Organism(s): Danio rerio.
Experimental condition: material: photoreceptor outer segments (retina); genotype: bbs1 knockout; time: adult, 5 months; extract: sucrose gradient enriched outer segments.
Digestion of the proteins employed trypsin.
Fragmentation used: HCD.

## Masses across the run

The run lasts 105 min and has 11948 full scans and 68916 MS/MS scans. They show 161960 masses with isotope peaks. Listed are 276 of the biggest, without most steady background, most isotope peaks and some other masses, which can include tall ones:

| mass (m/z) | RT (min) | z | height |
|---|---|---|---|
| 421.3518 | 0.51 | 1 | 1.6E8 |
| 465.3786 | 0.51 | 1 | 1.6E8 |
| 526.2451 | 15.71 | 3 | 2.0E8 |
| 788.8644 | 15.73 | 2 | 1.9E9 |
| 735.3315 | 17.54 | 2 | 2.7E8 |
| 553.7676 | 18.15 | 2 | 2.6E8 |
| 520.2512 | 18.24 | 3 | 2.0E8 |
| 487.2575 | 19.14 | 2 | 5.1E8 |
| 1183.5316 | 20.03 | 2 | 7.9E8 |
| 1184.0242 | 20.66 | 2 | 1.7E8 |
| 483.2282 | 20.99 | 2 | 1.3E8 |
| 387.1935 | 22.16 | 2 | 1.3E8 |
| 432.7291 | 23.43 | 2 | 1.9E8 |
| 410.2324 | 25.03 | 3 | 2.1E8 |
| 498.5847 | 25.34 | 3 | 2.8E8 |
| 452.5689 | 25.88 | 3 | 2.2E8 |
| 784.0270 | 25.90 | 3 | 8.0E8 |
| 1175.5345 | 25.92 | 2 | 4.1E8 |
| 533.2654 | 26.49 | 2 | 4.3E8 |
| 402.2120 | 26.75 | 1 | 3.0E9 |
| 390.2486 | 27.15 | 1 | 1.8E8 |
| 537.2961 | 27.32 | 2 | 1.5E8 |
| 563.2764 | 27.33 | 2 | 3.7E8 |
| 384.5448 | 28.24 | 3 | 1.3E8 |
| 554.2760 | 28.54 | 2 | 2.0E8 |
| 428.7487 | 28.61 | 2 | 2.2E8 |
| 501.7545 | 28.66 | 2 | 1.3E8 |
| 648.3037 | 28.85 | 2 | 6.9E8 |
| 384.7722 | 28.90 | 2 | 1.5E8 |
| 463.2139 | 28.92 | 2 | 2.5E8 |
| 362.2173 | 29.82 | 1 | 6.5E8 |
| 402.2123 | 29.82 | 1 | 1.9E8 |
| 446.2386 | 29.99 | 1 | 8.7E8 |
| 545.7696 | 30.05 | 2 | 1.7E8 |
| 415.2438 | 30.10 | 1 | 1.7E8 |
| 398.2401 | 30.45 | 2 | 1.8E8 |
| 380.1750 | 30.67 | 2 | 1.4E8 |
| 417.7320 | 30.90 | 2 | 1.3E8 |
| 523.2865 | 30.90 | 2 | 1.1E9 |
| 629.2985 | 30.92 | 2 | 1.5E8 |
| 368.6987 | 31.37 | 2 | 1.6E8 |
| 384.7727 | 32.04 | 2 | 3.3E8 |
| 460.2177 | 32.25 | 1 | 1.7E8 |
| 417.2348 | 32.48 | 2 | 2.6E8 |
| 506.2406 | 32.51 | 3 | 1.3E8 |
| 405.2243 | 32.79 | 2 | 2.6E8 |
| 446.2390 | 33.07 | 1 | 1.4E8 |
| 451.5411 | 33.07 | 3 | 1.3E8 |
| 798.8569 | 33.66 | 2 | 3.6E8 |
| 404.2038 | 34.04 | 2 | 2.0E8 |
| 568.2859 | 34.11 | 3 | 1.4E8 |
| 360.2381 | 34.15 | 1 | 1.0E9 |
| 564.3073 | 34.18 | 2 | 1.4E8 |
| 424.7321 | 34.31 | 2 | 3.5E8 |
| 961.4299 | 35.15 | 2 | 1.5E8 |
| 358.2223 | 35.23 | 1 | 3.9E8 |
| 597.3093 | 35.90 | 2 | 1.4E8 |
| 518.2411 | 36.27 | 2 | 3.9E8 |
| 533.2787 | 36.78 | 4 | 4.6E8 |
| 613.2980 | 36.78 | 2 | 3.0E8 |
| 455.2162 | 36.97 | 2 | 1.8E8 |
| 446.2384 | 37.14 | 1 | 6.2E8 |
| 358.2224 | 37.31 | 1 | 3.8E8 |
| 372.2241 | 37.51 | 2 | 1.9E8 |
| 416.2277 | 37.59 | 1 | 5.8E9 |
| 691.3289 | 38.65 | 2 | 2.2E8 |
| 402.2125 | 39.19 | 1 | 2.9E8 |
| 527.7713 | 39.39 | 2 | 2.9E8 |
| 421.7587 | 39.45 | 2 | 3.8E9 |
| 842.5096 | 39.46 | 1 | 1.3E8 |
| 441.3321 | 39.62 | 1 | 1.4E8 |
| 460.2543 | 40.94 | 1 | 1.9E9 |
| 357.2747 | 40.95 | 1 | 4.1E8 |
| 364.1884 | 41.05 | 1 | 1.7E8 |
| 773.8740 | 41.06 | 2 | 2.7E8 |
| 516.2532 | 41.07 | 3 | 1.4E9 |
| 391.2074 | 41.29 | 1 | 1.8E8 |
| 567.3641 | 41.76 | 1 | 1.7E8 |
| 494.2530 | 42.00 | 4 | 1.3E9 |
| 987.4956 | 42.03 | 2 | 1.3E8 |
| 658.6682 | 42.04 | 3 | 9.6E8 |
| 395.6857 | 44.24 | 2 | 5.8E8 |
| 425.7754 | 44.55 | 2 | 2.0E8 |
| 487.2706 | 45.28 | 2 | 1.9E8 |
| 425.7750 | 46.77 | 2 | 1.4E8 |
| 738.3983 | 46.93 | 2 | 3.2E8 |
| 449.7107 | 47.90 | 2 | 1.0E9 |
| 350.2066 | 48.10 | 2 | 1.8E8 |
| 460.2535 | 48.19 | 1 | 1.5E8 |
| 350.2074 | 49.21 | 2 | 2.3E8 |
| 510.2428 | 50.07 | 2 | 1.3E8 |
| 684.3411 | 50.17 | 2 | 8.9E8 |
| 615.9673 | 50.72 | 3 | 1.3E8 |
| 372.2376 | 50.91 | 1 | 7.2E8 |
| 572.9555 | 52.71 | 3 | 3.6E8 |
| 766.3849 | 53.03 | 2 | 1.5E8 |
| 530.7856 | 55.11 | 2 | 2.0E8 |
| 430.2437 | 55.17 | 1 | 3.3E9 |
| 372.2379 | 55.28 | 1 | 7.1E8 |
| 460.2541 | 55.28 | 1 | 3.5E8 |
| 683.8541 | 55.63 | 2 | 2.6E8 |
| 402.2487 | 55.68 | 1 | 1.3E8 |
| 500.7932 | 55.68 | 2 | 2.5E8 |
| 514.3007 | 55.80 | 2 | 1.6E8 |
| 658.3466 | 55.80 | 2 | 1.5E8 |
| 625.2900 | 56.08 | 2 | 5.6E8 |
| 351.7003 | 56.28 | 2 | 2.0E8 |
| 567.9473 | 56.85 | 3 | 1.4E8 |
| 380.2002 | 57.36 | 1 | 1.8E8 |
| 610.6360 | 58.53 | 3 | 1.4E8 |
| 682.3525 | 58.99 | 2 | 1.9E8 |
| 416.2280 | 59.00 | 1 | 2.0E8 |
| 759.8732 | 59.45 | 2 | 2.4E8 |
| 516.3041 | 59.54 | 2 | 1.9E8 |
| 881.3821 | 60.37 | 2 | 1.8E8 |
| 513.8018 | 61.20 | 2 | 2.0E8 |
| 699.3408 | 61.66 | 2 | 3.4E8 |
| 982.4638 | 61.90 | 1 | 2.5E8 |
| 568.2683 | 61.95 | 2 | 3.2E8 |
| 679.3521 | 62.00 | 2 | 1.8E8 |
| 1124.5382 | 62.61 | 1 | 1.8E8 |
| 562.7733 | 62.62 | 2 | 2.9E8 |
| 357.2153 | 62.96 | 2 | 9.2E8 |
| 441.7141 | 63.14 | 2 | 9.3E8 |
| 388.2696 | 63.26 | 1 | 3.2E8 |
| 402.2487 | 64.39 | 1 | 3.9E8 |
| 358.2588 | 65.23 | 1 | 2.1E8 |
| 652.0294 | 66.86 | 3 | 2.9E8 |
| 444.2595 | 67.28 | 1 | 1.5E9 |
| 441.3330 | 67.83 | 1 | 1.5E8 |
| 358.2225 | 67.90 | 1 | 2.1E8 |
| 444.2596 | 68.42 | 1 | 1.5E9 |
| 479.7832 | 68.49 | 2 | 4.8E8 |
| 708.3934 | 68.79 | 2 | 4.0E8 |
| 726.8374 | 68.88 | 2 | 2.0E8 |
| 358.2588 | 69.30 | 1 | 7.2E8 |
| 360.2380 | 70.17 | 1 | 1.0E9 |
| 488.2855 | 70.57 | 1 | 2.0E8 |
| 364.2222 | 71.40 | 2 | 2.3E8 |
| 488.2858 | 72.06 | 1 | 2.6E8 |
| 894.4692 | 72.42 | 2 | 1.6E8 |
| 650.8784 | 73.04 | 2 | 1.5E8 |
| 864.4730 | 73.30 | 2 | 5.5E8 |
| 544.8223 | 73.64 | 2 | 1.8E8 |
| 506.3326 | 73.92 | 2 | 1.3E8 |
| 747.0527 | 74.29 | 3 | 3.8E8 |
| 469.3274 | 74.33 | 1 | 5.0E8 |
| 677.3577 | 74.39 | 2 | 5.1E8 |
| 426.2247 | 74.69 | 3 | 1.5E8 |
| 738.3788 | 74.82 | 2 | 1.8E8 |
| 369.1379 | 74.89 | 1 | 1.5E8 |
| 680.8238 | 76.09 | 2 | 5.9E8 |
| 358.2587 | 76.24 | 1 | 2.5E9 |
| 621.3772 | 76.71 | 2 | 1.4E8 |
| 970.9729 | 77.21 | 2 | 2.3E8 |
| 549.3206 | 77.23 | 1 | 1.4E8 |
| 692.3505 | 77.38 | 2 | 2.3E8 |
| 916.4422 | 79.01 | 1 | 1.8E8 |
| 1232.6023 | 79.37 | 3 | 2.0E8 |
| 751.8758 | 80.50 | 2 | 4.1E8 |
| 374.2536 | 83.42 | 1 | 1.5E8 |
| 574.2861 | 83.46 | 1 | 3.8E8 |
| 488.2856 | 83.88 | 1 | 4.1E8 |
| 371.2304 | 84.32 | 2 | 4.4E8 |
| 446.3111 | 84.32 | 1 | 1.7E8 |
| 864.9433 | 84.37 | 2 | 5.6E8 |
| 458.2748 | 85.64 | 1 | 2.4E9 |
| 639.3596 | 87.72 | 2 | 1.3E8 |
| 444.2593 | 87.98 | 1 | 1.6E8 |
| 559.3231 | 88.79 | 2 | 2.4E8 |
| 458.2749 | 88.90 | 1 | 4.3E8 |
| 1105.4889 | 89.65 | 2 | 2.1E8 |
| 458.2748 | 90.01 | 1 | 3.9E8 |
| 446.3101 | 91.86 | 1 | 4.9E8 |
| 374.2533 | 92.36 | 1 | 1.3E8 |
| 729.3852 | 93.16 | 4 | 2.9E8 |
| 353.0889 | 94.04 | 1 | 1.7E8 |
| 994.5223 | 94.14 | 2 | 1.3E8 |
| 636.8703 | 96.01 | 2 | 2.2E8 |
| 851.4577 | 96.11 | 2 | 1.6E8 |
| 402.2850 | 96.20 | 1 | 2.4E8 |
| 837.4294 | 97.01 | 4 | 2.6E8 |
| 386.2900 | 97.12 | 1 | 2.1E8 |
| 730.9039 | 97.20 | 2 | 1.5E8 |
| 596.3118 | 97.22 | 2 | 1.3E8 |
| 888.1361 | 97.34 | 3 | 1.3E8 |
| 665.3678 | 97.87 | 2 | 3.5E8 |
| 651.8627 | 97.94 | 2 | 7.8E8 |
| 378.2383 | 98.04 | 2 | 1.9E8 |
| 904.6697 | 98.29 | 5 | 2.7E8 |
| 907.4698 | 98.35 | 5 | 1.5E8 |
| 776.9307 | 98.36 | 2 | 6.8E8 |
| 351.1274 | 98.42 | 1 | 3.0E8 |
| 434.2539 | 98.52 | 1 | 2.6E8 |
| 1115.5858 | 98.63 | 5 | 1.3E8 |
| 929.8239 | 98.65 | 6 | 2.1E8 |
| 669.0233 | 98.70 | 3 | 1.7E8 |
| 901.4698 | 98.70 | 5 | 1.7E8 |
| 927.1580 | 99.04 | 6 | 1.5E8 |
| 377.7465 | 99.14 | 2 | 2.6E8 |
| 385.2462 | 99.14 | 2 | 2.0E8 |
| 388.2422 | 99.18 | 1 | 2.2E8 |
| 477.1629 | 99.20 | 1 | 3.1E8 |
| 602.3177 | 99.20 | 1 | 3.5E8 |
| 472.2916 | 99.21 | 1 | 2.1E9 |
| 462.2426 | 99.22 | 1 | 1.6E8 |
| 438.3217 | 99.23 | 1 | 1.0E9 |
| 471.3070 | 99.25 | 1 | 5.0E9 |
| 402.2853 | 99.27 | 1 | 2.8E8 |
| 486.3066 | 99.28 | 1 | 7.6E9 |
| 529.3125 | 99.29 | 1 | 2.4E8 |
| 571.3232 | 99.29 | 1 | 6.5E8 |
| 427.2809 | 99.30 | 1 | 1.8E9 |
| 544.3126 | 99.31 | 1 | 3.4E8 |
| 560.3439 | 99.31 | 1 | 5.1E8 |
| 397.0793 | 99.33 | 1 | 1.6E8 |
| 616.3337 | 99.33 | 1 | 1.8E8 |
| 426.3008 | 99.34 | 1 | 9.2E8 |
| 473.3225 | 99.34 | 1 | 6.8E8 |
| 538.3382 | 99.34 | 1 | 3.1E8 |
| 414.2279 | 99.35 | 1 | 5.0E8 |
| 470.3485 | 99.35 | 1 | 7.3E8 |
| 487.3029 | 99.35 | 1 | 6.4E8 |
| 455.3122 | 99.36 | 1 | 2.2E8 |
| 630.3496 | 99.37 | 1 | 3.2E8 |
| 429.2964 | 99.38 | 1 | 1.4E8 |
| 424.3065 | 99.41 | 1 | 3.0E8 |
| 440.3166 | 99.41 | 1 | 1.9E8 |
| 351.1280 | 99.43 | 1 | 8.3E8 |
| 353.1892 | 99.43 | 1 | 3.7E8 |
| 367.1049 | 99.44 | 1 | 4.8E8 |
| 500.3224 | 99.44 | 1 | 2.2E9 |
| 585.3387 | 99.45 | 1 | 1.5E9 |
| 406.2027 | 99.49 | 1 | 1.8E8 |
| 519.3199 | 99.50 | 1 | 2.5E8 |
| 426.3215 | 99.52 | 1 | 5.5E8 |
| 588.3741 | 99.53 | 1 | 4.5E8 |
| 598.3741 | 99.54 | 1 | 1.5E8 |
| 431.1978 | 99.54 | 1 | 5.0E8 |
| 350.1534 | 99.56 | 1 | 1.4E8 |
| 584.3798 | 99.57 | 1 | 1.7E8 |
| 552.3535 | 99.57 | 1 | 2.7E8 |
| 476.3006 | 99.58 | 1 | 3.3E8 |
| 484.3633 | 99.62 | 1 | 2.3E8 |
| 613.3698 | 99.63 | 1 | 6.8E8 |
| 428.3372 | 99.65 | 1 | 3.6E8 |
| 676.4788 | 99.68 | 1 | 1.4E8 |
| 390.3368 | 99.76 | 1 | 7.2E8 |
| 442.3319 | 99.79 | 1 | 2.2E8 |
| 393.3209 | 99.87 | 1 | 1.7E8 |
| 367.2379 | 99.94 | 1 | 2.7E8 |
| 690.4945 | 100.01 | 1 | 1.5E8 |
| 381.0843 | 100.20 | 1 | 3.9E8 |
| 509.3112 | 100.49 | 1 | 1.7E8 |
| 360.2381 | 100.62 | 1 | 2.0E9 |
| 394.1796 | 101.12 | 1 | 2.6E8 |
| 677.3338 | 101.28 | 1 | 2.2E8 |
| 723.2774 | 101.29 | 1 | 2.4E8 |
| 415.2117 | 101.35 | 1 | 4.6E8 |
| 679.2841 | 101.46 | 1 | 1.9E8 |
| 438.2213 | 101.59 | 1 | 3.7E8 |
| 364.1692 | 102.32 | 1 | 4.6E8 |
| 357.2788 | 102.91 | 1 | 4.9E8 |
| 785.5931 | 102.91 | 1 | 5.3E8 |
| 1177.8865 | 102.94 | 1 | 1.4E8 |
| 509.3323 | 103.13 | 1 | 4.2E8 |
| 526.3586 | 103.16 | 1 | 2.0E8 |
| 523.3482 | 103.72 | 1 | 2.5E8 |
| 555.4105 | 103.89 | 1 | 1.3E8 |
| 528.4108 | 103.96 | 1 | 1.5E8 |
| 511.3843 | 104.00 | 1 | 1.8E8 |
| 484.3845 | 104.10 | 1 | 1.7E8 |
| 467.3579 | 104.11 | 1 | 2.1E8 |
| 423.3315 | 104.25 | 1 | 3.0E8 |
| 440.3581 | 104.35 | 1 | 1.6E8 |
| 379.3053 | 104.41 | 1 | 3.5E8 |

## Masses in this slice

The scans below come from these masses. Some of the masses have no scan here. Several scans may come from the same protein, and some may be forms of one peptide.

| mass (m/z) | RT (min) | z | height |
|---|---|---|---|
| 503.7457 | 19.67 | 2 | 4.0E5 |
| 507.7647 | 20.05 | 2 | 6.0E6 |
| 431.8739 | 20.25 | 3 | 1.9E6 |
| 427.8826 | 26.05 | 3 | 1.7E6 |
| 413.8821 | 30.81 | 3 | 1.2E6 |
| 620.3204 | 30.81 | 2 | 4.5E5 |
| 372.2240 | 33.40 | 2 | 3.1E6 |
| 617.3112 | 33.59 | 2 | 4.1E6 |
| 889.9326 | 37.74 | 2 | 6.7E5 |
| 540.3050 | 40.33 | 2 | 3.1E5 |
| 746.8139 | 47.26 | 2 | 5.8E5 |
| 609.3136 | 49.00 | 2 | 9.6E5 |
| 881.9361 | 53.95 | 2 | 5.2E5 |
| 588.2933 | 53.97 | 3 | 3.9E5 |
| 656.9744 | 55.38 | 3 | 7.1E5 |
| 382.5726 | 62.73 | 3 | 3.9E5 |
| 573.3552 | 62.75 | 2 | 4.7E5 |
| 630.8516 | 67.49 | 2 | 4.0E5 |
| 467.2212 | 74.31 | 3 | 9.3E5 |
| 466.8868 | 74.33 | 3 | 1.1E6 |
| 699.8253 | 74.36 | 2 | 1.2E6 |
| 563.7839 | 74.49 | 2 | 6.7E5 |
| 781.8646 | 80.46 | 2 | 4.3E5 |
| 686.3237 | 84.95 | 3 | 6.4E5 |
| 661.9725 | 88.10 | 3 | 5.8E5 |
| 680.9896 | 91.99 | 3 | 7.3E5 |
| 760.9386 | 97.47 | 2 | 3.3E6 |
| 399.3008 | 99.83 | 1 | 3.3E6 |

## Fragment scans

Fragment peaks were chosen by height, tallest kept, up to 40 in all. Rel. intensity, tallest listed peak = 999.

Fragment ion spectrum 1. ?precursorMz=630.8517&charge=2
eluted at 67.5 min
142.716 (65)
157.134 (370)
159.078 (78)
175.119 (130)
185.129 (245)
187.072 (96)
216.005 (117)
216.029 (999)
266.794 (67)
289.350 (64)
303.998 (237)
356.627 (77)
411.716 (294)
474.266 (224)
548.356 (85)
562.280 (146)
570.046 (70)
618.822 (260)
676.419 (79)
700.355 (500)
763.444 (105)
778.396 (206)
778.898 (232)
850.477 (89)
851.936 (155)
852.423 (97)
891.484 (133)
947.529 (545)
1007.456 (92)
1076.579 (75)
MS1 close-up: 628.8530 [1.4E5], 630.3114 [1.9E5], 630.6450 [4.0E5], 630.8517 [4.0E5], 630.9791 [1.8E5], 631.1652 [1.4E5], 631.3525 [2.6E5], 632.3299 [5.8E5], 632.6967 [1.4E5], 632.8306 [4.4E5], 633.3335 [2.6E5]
Peptide call: ALEPSSQFIIR - 0.99
From: Uncharacterized protein cdh24a isoform X1 (cdh24a, A0AC58IMG9)
Fragment ions: y1 at 175.119 | y4 at 548.356 | y5 at 676.419 | y6 at 763.444 | y7 at 850.477 | y8 at 947.529 | y8^2+ at 474.266 | y9 at 1076.579 | b2 at 185.129 | a2 at 157.134

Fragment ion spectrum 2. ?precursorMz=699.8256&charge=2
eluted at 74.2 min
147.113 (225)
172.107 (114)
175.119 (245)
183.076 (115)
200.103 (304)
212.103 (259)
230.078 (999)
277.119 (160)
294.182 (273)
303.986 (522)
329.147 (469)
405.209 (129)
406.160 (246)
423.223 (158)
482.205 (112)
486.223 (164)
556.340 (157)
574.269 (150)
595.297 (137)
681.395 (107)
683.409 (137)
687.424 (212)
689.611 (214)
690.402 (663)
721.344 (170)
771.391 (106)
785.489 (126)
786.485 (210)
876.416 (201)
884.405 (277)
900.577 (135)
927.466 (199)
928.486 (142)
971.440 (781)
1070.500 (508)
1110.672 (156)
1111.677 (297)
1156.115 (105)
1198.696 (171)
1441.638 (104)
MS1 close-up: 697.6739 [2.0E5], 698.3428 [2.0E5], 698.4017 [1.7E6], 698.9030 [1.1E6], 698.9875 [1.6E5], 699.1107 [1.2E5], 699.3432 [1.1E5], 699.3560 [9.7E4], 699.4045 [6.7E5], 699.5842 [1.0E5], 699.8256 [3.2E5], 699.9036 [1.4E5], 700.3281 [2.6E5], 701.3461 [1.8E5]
Peptide call: DNVVSYFHFDR - 0.99
From: Cytosolic sulfotransferase 1 (sult1st1, Q6PH37)
Fragment ions: y1 at 175.119 | y4 at 574.269 | y5 at 721.344 | y6 at 884.405 | y7 at 971.440 | y7^2+ at 486.223 | y8 at 1070.500 | b2 at 230.078 | b3 at 329.147

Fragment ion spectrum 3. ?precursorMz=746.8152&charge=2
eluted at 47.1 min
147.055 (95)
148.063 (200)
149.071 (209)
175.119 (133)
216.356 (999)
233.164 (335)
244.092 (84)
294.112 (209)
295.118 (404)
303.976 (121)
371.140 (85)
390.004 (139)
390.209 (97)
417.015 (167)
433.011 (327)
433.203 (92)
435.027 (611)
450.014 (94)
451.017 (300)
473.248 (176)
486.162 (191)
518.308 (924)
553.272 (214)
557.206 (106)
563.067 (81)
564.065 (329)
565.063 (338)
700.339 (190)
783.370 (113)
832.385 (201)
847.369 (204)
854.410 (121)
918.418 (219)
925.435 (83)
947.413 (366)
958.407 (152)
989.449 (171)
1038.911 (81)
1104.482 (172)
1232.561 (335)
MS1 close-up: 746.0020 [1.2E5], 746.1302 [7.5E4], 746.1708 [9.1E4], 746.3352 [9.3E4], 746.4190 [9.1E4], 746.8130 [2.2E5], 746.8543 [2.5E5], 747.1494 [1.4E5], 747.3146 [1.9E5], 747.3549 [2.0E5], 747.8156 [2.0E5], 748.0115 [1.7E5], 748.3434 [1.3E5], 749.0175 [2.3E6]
Peptide call: EMQDAAM[Oxidation]FYTNR - 0.99
From: Adenylyl cyclase-associated protein (cap1, Q6YBS2)
Fragment ions: y1 at 175.119 | y3 at 390.209 | y4 at 553.272 | y5 at 700.339 | y6 at 847.369 | y7 at 918.418 | y8 at 989.449 | y9 at 1104.482 | y7-CH4SO at 854.410 | b3-H2O at 371.140 | b4-H2O at 486.162 | b5-H2O at 557.206

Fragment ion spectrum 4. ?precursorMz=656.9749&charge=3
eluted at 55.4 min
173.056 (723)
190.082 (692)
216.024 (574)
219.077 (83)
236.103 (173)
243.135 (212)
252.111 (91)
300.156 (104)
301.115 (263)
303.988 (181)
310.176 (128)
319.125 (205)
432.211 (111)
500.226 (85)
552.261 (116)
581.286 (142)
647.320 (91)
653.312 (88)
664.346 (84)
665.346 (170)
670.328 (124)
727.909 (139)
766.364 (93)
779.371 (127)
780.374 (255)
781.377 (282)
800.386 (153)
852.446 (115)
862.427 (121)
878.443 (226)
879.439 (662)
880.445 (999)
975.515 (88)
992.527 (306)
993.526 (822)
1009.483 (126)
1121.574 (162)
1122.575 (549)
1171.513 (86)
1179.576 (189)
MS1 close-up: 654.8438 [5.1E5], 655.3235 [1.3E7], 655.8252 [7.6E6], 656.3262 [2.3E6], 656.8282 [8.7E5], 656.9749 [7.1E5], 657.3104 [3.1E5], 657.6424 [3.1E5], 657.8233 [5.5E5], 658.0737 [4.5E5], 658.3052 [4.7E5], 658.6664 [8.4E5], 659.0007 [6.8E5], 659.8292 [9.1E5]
Peptide call: NHFTVAQNEQFDEVYK - 0.99
From: Cytosolic sulfotransferase 1 (sult1st1, Q6PH37) (or a close relative)
Fragment ions: y2 at 310.176 | y5 at 653.312 | y6 at 800.386 | y9 at 1171.513 | b2 at 252.111 | b4 at 500.226 | b5^2+ at 300.156 | b6 at 670.328 | b5-H2O at 581.286 | b7-H2O at 780.374 | b7-NH3 at 781.377

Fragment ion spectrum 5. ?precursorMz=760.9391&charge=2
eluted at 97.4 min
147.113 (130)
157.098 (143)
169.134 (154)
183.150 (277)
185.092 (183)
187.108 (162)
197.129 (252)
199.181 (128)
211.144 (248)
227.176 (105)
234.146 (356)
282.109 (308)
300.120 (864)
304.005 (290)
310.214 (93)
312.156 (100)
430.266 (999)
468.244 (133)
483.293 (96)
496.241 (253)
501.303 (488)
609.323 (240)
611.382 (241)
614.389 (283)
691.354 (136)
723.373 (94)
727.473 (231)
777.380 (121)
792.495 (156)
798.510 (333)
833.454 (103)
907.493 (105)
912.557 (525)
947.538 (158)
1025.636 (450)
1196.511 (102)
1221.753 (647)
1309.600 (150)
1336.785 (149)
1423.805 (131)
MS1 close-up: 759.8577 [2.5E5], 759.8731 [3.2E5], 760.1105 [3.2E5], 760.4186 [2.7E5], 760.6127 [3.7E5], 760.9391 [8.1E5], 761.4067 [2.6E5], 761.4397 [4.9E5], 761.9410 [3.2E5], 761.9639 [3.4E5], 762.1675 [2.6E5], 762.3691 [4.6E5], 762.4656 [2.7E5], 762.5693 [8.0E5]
Peptide call: PSDPVLNALLAPVSK - 0.99
From: Adenylyl cyclase-associated protein (cap1, Q6YBS2)
Fragment ions: y1 at 147.113 | y2 at 234.146 | y4 at 430.266 | y5 at 501.303 | y6 at 614.389 | y7 at 727.473 | y8 at 798.510 | y9 at 912.557 | y10 at 1025.636 | y12 at 1221.753 | y12^2+ at 611.382 | y13 at 1336.785 | y14 at 1423.805 | b2 at 185.092 | b3 at 300.120 | b5 at 496.241 | b6 at 609.323 | b7 at 723.373 | b9 at 907.493 | y5-H2O at 483.293 | b3-H2O at 282.109 | b8-NH3 at 777.380 | a2 at 157.098 | a5 at 468.244 | internal PV-CO at 169.134 | internal VS at 187.108 | internal PV at 197.129 | internal LL-CO at 199.181 | internal LL at 227.176 | internal PVL at 310.214 | internal DPV at 312.156

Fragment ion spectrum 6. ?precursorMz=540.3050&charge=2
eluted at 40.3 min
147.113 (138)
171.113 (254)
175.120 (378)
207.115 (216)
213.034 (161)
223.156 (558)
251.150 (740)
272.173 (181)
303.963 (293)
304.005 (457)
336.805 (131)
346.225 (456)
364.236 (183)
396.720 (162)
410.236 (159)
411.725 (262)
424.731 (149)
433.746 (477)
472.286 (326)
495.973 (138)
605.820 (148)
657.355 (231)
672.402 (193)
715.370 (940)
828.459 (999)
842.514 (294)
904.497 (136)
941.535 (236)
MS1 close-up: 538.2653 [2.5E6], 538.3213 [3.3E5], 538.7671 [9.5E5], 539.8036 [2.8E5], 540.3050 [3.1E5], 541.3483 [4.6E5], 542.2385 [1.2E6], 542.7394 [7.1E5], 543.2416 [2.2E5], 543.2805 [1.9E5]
Peptide call: HLLPNSLER at M+1 - 0.98
From: Carbonic anhydrase (ca9, A0A8N7TDP2)
Fragment ions: y1 at 175.120 | y6 at 715.370 | y7 at 828.459 | y8 at 941.535 | b2 at 251.150 | b3 at 364.236 | b8 at 904.497 | b3-H2O at 346.225 | a2 at 223.156

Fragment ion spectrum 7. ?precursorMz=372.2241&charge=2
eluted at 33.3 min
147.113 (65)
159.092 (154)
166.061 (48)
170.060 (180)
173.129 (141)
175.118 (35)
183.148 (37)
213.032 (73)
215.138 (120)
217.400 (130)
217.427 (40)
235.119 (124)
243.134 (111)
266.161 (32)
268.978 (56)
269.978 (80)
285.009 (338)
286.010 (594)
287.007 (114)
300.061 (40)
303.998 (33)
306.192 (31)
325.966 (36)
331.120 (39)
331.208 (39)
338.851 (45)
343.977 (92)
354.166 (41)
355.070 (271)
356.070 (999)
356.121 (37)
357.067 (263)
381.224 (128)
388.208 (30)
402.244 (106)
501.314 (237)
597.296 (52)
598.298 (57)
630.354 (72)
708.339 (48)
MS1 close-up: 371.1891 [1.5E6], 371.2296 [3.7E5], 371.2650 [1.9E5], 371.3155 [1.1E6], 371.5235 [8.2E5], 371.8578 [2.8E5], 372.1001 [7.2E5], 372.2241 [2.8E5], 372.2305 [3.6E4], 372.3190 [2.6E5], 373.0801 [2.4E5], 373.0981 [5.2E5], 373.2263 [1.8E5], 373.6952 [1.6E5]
Peptide call: LEVAVGR - 0.90
From: Adenylyl cyclase-associated protein (cap1, Q6YBS2)
Fragment ions: y1 at 175.118 | y3 at 331.208 | y4 at 402.244 | y5 at 501.314 | y6 at 630.354 | b2 at 243.134 | a2 at 215.138

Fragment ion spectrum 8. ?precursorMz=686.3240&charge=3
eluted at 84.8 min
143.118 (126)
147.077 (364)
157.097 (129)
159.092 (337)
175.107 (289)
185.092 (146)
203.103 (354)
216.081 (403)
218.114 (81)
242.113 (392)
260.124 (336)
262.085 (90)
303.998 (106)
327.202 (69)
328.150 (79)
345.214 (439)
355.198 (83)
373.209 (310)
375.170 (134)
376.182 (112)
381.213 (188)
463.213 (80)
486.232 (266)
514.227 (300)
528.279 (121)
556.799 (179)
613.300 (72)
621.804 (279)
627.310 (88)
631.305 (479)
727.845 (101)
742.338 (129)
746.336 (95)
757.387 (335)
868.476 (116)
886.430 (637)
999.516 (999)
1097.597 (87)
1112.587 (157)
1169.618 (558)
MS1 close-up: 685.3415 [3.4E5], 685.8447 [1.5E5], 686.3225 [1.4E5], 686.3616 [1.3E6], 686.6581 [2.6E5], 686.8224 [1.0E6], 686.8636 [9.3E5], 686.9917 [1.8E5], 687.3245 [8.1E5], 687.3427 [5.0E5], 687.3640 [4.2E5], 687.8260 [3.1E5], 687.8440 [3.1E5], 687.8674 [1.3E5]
Peptide call: M[Oxidation]NIVEPDPGDWNTFLHR - 0.90
From: Cytosolic sulfotransferase 1 (sult1st1, Q6PH37)
Fragment ions: y10^2+ at 621.804 | y12^2+ at 727.845 | b2 at 262.085 | b3 at 375.170 | y10-NH3^2+ at 613.300 | imm W at 159.092
Likely co-fragmented peptide: TTGIIETQFSFK (2+, m/z 686.36): b2 at 203.103 | b3 at 260.124 | b4 at 373.209 | y3 at 381.213 | y4 at 528.279 | y6 at 757.387 | y7 at 886.430 | y8 at 999.516 | y10 at 1169.618

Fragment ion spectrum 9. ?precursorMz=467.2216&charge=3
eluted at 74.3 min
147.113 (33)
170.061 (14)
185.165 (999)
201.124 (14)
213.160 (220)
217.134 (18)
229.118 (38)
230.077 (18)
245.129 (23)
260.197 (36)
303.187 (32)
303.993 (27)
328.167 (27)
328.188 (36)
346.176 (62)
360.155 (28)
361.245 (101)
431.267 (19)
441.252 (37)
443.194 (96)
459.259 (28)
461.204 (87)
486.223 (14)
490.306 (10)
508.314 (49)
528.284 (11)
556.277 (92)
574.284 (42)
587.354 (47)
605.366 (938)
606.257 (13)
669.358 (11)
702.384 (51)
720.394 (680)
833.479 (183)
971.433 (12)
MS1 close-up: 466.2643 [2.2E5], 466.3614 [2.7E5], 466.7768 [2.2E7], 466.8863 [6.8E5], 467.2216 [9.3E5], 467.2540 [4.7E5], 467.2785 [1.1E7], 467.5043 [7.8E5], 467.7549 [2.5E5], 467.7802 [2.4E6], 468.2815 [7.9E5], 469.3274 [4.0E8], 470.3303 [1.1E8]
Peptide call: DNVVSYFHFDR at M+1 - 0.20; else SDM[Oxidation]DTLVTMELK at M+1 - 0.10
Another sequence also explains some of the peaks.
From: Cytosolic sulfotransferase 1 (sult1st1, Q6PH37), if the peptide is right
Fragment ions for the first candidate: y4 at 574.284 | y7 at 971.433 | y7^2+ at 486.223 | b2 at 230.077 | precursor-NH3^3+ at 461.204

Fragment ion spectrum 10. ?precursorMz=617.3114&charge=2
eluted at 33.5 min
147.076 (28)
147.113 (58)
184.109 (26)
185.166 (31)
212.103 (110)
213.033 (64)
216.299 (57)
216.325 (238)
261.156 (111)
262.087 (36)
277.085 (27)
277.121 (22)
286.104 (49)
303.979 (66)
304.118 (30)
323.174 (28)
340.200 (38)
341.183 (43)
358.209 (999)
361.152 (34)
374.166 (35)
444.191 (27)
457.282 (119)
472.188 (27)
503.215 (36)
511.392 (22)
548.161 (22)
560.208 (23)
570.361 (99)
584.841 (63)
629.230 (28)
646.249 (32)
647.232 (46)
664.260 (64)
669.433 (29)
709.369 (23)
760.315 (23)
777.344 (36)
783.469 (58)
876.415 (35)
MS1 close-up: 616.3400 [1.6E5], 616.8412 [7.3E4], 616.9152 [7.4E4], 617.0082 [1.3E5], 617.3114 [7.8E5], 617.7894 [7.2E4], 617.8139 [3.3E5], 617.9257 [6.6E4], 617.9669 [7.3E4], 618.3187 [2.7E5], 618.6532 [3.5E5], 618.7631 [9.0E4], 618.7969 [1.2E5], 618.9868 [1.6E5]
Peptide call: SSEM[Oxidation]NVLVPNK - 0.99
From: Adenylyl cyclase-associated protein (cap1, Q6YBS2)
Fragment ions: y1 at 147.113 | y2 at 261.156 | y3 at 358.209 | y4 at 457.282 | y5 at 570.361 | y6 at 669.433 | y7 at 783.469 | b3 at 304.118 | b6 at 664.260 | b7 at 777.344 | b8 at 876.415 | y3-H2O at 340.200 | y3-NH3 at 341.183 | b3-H2O at 286.104 | b5-NH3 at 548.161 | b6-H2O at 646.249 | b6-NH3 at 647.232 | b7-NH3 at 760.315 | a2 at 147.076 | internal PN-CO at 184.109 | internal PN at 212.103 | internal M[Oxidation]N at 262.087 | internal EM[Oxidation] at 277.085 | internal M[Oxidation]NV at 361.152

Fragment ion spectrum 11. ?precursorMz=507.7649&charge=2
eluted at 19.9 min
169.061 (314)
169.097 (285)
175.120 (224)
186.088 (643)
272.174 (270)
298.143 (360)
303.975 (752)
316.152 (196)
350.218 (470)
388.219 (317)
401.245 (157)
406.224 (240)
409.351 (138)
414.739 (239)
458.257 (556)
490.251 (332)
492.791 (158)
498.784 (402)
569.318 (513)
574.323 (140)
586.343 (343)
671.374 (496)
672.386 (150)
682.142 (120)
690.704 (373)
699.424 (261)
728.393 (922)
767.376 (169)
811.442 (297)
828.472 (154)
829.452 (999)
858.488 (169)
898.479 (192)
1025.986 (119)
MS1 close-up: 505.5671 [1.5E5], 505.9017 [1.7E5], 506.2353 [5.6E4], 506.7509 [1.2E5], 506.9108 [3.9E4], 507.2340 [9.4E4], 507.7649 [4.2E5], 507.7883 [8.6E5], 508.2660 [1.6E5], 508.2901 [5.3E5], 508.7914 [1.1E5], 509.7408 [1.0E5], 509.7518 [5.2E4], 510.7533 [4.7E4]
Peptide call: GQTGPSVSGPK - 0.99
From: Adenylyl cyclase-associated protein (cap1, Q6YBS2)
Fragment ions: y4 at 388.219 | y6 at 574.323 | y7 at 671.374 | y8 at 728.393 | y9 at 829.452 | b2 at 186.088 | y9-H2O at 811.442 | y9-H2O^2+ at 406.224 | b2-NH3 at 169.061

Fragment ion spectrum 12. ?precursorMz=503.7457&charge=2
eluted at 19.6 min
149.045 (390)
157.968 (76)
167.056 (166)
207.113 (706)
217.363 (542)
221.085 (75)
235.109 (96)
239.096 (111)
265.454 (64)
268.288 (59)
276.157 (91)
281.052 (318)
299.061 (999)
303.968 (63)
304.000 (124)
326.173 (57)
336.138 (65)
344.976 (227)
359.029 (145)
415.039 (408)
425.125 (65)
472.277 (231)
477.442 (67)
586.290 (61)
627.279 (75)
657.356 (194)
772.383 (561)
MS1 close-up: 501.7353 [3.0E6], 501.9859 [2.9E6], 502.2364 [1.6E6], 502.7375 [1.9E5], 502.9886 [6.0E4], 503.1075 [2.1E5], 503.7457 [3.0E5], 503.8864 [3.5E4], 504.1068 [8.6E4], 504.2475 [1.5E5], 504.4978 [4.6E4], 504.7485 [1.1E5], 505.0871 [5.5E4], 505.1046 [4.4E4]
Peptide call: AYDGQPVEK - 0.99
From: Migration and invasion enhancer 1 (selenow2a, Q802F5)
Fragment ions: y2 at 276.157 | y4 at 472.277 | y6 at 657.356 | y7 at 772.383 | b2 at 235.109 | a2 at 207.113 | internal PVE at 326.173

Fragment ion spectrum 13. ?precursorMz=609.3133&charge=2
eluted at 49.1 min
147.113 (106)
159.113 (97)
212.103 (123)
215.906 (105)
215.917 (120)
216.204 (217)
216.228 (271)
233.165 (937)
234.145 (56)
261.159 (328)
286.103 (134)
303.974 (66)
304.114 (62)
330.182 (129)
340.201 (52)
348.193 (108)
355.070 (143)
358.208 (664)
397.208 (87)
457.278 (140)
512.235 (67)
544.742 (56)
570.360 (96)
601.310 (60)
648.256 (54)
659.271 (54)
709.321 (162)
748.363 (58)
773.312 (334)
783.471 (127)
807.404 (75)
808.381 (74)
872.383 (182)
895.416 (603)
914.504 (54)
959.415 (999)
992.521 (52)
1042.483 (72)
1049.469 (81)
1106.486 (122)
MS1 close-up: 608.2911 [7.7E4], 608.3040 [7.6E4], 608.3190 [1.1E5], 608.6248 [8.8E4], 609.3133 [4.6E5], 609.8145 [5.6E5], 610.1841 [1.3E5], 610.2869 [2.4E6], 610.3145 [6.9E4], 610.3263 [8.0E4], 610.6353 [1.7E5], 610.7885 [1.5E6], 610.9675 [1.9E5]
Against scan 10, the neutral mass is about 16.00 Da lighter. The peaks in common include scan 10's b3, y1, y2, y3, y4, y5 and y7. Moved by the same mass: that scan's b6 to 648.256.
Peptide call: SSEMNVLVPNK - 0.99
From: Adenylyl cyclase-associated protein (cap1, Q6YBS2)
Fragment ions: y1 at 147.113 | y2 at 261.159 | y3 at 358.208 | y4 at 457.278 | y5 at 570.360 | y7 at 783.471 | y8 at 914.504 | b3 at 304.114 | b6 at 648.256 | b3-H2O at 286.103

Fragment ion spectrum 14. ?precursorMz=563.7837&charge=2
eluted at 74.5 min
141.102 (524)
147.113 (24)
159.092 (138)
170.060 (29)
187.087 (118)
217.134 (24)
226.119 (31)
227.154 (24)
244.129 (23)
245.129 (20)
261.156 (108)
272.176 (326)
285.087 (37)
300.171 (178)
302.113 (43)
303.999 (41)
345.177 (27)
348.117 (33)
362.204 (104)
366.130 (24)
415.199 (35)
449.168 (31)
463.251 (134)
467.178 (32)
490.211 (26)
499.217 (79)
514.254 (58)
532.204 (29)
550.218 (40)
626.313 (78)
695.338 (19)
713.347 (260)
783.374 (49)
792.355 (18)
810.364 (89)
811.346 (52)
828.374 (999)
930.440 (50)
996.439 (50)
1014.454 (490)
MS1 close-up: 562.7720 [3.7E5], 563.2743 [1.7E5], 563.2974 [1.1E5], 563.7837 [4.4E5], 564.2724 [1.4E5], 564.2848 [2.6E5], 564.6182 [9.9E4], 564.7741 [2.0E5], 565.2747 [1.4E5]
Peptide call: VPFLESC[Carbamidomethyl]FK - 0.90
From: Cytosolic sulfotransferase 1 (sult1st1, Q6PH37)
Fragment ions: y1 at 147.113 | y6 at 783.374 | y7 at 930.440 | y8^2+ at 514.254

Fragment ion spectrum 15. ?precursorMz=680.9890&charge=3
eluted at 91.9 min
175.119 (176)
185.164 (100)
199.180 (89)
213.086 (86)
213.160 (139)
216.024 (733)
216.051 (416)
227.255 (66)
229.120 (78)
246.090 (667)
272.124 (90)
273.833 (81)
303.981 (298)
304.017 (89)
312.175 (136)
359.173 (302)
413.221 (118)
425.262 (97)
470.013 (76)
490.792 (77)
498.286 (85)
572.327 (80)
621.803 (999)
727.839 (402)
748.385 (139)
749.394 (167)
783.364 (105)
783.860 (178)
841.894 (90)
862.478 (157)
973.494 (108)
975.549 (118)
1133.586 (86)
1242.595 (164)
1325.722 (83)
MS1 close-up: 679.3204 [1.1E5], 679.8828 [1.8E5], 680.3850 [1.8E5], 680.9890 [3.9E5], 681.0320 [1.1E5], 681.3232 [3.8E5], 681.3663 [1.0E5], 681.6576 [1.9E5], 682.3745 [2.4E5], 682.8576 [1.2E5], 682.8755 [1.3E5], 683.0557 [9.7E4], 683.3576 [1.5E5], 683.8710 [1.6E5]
Against scan 8, this peptide measures about 16.00 Da lighter. Recurring here: scan 8's y10^2+ and y12^2+. Shifted by that mass: that scan's b3 to 359.173.
Peptide call: MNIVEPDPGDWNTFLHR - 0.99
From: Cytosolic sulfotransferase 1 (sult1st1, Q6PH37)
Fragment ions: y1 at 175.119 | y2 at 312.175 | y3 at 425.262 | y4 at 572.327 | y7 at 973.494 | y10 at 1242.595 | y10^2+ at 621.803 | y12^2+ at 727.839 | y14^2+ at 841.894 | b2 at 246.090 | b3 at 359.173 | y13-H2O^2+ at 783.364 | internal IV-CO at 185.164 | internal PD at 213.086 | internal IV at 213.160 | y13-H2O^2+ 13C at 783.860

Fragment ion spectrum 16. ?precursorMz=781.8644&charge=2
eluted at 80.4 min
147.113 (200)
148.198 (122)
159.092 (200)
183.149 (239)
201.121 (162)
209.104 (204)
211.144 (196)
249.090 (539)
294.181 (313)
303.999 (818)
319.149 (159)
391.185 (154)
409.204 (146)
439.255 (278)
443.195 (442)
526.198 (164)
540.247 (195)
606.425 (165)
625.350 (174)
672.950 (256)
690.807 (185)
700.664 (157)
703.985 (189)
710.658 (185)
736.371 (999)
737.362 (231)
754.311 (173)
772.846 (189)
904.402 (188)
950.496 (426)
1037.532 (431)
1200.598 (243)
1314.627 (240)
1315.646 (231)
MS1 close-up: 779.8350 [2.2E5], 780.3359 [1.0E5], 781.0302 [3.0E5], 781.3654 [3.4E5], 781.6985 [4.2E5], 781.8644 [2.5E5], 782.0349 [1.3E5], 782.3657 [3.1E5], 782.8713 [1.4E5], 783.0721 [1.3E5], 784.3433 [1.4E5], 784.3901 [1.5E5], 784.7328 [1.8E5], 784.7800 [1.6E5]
Peptide call: M[Oxidation]TNYSTLPVMDFK - 0.80; else M[Oxidation]TNYSTIPVMDFK - 0.15
These differ only by I and L, which have the same mass.
From: Cytosolic sulfotransferase 1 (sult1st1, Q6PH37) (or a close relative)
Fragment ions for the first candidate: y1 at 147.113 | y2 at 294.181 | y3 at 409.204 | y4 at 540.247 | y6 at 736.371 | y8 at 950.496 | y9 at 1037.532 | y10 at 1200.598 | y11 at 1314.627 | b2 at 249.090 | b4 at 526.198 | internal LP-CO at 183.149 | internal LP at 211.144 | internal PVMD at 443.195

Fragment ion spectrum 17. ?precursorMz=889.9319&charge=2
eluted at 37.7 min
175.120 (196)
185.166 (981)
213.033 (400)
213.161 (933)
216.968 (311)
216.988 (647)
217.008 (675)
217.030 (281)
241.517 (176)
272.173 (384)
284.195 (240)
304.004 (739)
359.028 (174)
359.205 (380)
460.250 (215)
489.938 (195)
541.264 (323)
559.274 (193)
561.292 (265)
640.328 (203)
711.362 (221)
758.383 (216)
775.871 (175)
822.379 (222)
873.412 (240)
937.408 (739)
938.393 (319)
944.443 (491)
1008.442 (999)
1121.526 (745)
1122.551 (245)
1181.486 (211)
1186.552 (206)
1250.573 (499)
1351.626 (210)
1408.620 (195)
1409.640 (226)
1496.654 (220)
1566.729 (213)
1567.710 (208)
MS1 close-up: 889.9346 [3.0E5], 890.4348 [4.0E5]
Peptide call: VIASGTELADNM[Oxidation]TTSPR - 0.99
From: Cytosolic sulfotransferase 1 (sult1st1, Q6PH37)
Fragment ions: y1 at 175.120 | y2 at 272.173 | y3 at 359.205 | y4 at 460.250 | y5 at 561.292 | y7 at 822.379 | y8 at 937.408 | y9 at 1008.442 | y10 at 1121.526 | y11 at 1250.573 | y12 at 1351.626 | y13 at 1408.620 | y15 at 1566.729 | b2 at 213.161 | b3 at 284.195 | y7-CH4SO at 758.383 | y8-CH4SO at 873.412 | y9-CH4SO at 944.443 | b7-H2O at 640.328 | a2 at 185.166

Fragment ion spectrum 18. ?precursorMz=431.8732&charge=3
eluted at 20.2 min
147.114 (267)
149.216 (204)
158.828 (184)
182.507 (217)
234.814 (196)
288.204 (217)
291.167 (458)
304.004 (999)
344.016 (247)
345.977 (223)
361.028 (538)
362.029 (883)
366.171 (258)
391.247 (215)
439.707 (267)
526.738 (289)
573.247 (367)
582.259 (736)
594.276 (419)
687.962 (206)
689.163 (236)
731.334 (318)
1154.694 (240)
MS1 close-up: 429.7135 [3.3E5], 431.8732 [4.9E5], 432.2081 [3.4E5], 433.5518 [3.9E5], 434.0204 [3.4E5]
Peptide call: IQSSFHTSDSGK - 0.99
From: Carbonic anhydrase (ca9, A0A8N7TDP2)
Fragment ions: y1 at 147.114 | y3 at 291.167 | y6 at 594.276 | y7 at 731.334 | y7^2+ at 366.171 | y8^2+ at 439.707 | y10^2+ at 526.738 | y11-NH3^2+ at 582.259

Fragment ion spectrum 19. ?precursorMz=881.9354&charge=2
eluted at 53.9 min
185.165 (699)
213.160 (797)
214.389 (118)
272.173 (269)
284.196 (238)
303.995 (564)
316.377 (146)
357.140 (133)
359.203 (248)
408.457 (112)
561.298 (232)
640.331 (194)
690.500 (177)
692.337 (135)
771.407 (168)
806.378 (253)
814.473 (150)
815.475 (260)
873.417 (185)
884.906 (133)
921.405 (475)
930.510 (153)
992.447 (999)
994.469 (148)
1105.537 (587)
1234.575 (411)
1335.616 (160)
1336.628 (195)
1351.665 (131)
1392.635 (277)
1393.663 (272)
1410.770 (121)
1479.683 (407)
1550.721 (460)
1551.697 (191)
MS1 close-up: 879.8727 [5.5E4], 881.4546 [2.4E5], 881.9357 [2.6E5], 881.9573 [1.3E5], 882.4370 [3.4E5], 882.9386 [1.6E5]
Compared with scan 17, this peptide measures about 15.99 Da lighter. Recurring here: that scan's b2, b3, y2, y3 and y5. Moved by the same mass: that scan's y7 to 806.378, y8 to 921.405, y9 to 992.447, y10 to 1105.537, y11 to 1234.575.
Peptide call: VIASGTELADNMTTSPR - 0.99
From: Cytosolic sulfotransferase 1 (sult1st1, Q6PH37)
Fragment ions: y2 at 272.173 | y3 at 359.203 | y5 at 561.298 | y6 at 692.337 | y7 at 806.378 | y8 at 921.405 | y9 at 992.447 | y10 at 1105.537 | y11 at 1234.575 | y12 at 1335.616 | y13 at 1392.635 | y14 at 1479.683 | y15 at 1550.721 | b2 at 213.160 | b3 at 284.196 | b7-H2O at 640.331 | a2 at 185.165 | precursor-NH3^2+ at 873.417 | y12 13C at 1336.628

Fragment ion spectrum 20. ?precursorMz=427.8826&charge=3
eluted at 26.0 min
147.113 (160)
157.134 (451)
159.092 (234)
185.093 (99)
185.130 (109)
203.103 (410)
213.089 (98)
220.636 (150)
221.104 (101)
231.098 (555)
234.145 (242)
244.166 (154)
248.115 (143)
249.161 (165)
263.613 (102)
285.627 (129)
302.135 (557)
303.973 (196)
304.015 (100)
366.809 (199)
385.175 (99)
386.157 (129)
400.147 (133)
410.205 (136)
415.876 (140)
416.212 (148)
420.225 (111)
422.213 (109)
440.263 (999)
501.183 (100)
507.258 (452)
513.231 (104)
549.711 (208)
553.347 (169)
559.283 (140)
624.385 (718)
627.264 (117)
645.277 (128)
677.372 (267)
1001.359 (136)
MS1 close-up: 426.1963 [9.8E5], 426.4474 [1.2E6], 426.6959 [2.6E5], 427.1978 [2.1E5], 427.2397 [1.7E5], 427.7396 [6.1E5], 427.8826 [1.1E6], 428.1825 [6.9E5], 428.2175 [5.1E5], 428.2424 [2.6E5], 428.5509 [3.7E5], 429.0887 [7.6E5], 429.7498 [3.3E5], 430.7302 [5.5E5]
Peptide call: QHHTTGLSWSK - 0.99
From: Adenylyl cyclase-associated protein (cap1, Q6YBS2)
Fragment ions: y1 at 147.113 | y2 at 234.145 | y3 at 420.225 | y4 at 507.258 | b2-H2O at 248.115 | b3-H2O at 385.175 | b3-NH3 at 386.157 | b6-NH3 at 645.277 | precursor-NH3^3+ at 422.213 | imm W at 159.092
Likely co-fragmented peptide: TEALPPAR (2+, m/z 427.74): b2 at 231.098 | b3 at 302.135 | y4 at 440.263 | y5 at 553.347 | y6 at 624.385

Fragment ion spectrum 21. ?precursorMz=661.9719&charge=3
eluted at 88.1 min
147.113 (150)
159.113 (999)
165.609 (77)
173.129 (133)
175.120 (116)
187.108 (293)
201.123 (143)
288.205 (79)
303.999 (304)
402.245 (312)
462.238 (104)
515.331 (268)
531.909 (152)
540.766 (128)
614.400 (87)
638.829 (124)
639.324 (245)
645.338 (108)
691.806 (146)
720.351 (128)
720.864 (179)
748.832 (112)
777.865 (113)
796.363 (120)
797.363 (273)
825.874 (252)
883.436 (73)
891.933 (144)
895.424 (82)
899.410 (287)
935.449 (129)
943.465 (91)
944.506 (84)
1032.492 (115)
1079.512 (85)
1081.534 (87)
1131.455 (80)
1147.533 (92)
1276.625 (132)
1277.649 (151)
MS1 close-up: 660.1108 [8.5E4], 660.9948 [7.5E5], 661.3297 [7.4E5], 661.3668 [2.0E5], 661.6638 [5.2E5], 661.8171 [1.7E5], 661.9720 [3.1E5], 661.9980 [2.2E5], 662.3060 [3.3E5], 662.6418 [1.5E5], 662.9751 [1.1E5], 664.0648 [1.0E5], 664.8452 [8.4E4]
Peptide call: SVFGPWYDHVNGYWEK - 0.99
From: Cytosolic sulfotransferase 1 (sult1st1, Q6PH37)
Fragment ions: y1 at 147.113 | y3 at 462.238 | y6 at 796.363 | y7 at 895.424 | y8 at 1032.492 | y9 at 1147.533 | y11^2+ at 748.832 | y12^2+ at 797.363 | y13^2+ at 825.874 | y14^2+ at 899.410 | b2 at 187.108 | a2 at 159.113

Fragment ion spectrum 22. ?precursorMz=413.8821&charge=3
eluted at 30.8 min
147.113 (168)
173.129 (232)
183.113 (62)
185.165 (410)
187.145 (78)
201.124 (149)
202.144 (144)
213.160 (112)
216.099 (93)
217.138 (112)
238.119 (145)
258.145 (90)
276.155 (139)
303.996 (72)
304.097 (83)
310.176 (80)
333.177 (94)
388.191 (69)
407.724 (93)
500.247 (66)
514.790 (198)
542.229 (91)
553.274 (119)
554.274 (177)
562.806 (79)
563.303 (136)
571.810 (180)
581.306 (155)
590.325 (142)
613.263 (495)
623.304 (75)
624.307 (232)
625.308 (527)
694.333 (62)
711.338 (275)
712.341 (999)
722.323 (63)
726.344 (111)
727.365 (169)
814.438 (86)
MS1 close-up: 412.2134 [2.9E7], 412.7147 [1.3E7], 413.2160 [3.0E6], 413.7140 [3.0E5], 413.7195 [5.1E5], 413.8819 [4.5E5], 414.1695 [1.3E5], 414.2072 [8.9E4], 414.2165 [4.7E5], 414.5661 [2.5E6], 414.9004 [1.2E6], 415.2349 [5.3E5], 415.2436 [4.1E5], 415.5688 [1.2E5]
Peptide call: SQSPINIDTHK - 0.90
From: Carbonic anhydrase (ca9, A0A8N7TDP2)
Fragment ions: y1 at 147.113 | y4 at 500.247 | y6 at 727.365 | b2 at 216.099

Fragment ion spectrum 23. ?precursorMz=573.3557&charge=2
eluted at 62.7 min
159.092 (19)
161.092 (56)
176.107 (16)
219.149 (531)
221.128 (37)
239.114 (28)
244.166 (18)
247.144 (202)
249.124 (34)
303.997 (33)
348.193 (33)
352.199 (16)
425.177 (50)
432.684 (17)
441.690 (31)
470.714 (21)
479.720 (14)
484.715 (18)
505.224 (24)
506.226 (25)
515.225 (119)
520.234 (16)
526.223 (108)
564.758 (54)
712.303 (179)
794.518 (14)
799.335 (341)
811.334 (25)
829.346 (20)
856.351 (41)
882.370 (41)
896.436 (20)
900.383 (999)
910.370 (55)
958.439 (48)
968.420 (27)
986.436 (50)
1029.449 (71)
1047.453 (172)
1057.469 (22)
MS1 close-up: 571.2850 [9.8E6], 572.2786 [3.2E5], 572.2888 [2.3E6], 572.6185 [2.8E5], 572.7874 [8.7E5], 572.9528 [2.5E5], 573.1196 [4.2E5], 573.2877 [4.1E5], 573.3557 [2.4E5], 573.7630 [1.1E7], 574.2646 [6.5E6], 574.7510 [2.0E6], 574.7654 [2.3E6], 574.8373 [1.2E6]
Peptide call: THLPVQLIPK - 0.90
From: Cytosolic sulfotransferase 1 (sult1st1, Q6PH37)
Fragment ions: y2 at 244.166 | y7 at 794.518 | b2 at 239.114 | b3 at 352.199

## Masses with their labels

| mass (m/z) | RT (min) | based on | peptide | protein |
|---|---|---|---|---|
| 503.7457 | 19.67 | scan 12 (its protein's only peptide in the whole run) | AYDGQPVEK | selenow2a (rests on one peptide) |
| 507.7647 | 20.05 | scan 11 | GQTGPSVSGPK | cap1 |
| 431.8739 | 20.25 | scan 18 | IQSSFHTSDSGK | ca9 |
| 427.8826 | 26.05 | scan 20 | QHHTTGLSWSK | cap1 |
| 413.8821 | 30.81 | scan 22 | SQSPINIDTHK | ca9 |
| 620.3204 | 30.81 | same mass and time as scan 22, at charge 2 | SQSPINIDTHK | ca9 |
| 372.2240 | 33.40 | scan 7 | LEVAVGR | cap1 |
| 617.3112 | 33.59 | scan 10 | SSEM[Oxidation]NVLVPNK | cap1 |
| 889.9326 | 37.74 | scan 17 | VIASGTELADNM[Oxidation]TTSPR | sult1st1 |
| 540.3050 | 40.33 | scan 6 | HLLPNSLER at M+1 | ca9 |
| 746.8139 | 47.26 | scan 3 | EMQDAAM[Oxidation]FYTNR | cap1 |
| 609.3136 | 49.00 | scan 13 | SSEMNVLVPNK | cap1 |
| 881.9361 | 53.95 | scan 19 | VIASGTELADNMTTSPR | sult1st1 |
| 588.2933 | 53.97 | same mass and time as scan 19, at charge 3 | VIASGTELADNMTTSPR | sult1st1 |
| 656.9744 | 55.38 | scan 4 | NHFTVAQNEQFDEVYK | sult1st1 (or a close relative) |
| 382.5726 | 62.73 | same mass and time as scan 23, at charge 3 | THLPVQLIPK | sult1st1 |
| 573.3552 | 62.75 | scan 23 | THLPVQLIPK | sult1st1 |
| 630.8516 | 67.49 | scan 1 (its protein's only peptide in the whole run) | ALEPSSQFIIR | cdh24a (rests on one peptide) |
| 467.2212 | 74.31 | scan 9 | DNVVSYFHFDR at M+1 (only a guess) | sult1st1, if the peptide is right |
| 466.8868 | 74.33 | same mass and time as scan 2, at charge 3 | DNVVSYFHFDR | sult1st1 |
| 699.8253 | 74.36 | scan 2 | DNVVSYFHFDR | sult1st1 |
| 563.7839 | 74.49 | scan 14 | VPFLESC[Carbamidomethyl]FK | sult1st1 |
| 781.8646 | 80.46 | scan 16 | M[Oxidation]TNYSTLPVMDFK (I or L uncertain) | sult1st1 (or a close relative) |
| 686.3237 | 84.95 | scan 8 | M[Oxidation]NIVEPDPGDWNTFLHR | sult1st1 |
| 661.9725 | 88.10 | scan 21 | SVFGPWYDHVNGYWEK | sult1st1 |
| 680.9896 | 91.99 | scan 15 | MNIVEPDPGDWNTFLHR | sult1st1 |
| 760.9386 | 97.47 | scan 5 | PSDPVLNALLAPVSK | cap1 |
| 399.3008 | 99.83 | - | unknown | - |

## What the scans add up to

- Scans 2, 4, 8, 14, 15, 16, 17, 19, 21 and 23: 8 peptides of Cytosolic sulfotransferase 1 (sult1st1, Q6PH37). These scans cover residues 83-108, 112-121, 139-166, 172-187, 243-255 and 270-285 of its 299 residues. 2 of the peptides could also come from a close relative. Scan 9 may belong here too.
- Scans 3, 5, 7, 10, 11, 13 and 20: 6 peptides of Adenylyl cyclase-associated protein (cap1, Q6YBS2). These scans cover residues 11-17, 93-107, 153-164, 196-206, 280-290 and 422-432 of its 463 residues.
- Scans 6, 18 and 22: 3 peptides of Carbonic anhydrase (ca9, A0A8N7TDP2). These scans cover residues 63-73, 218-226 and 289-300 of its 378 residues.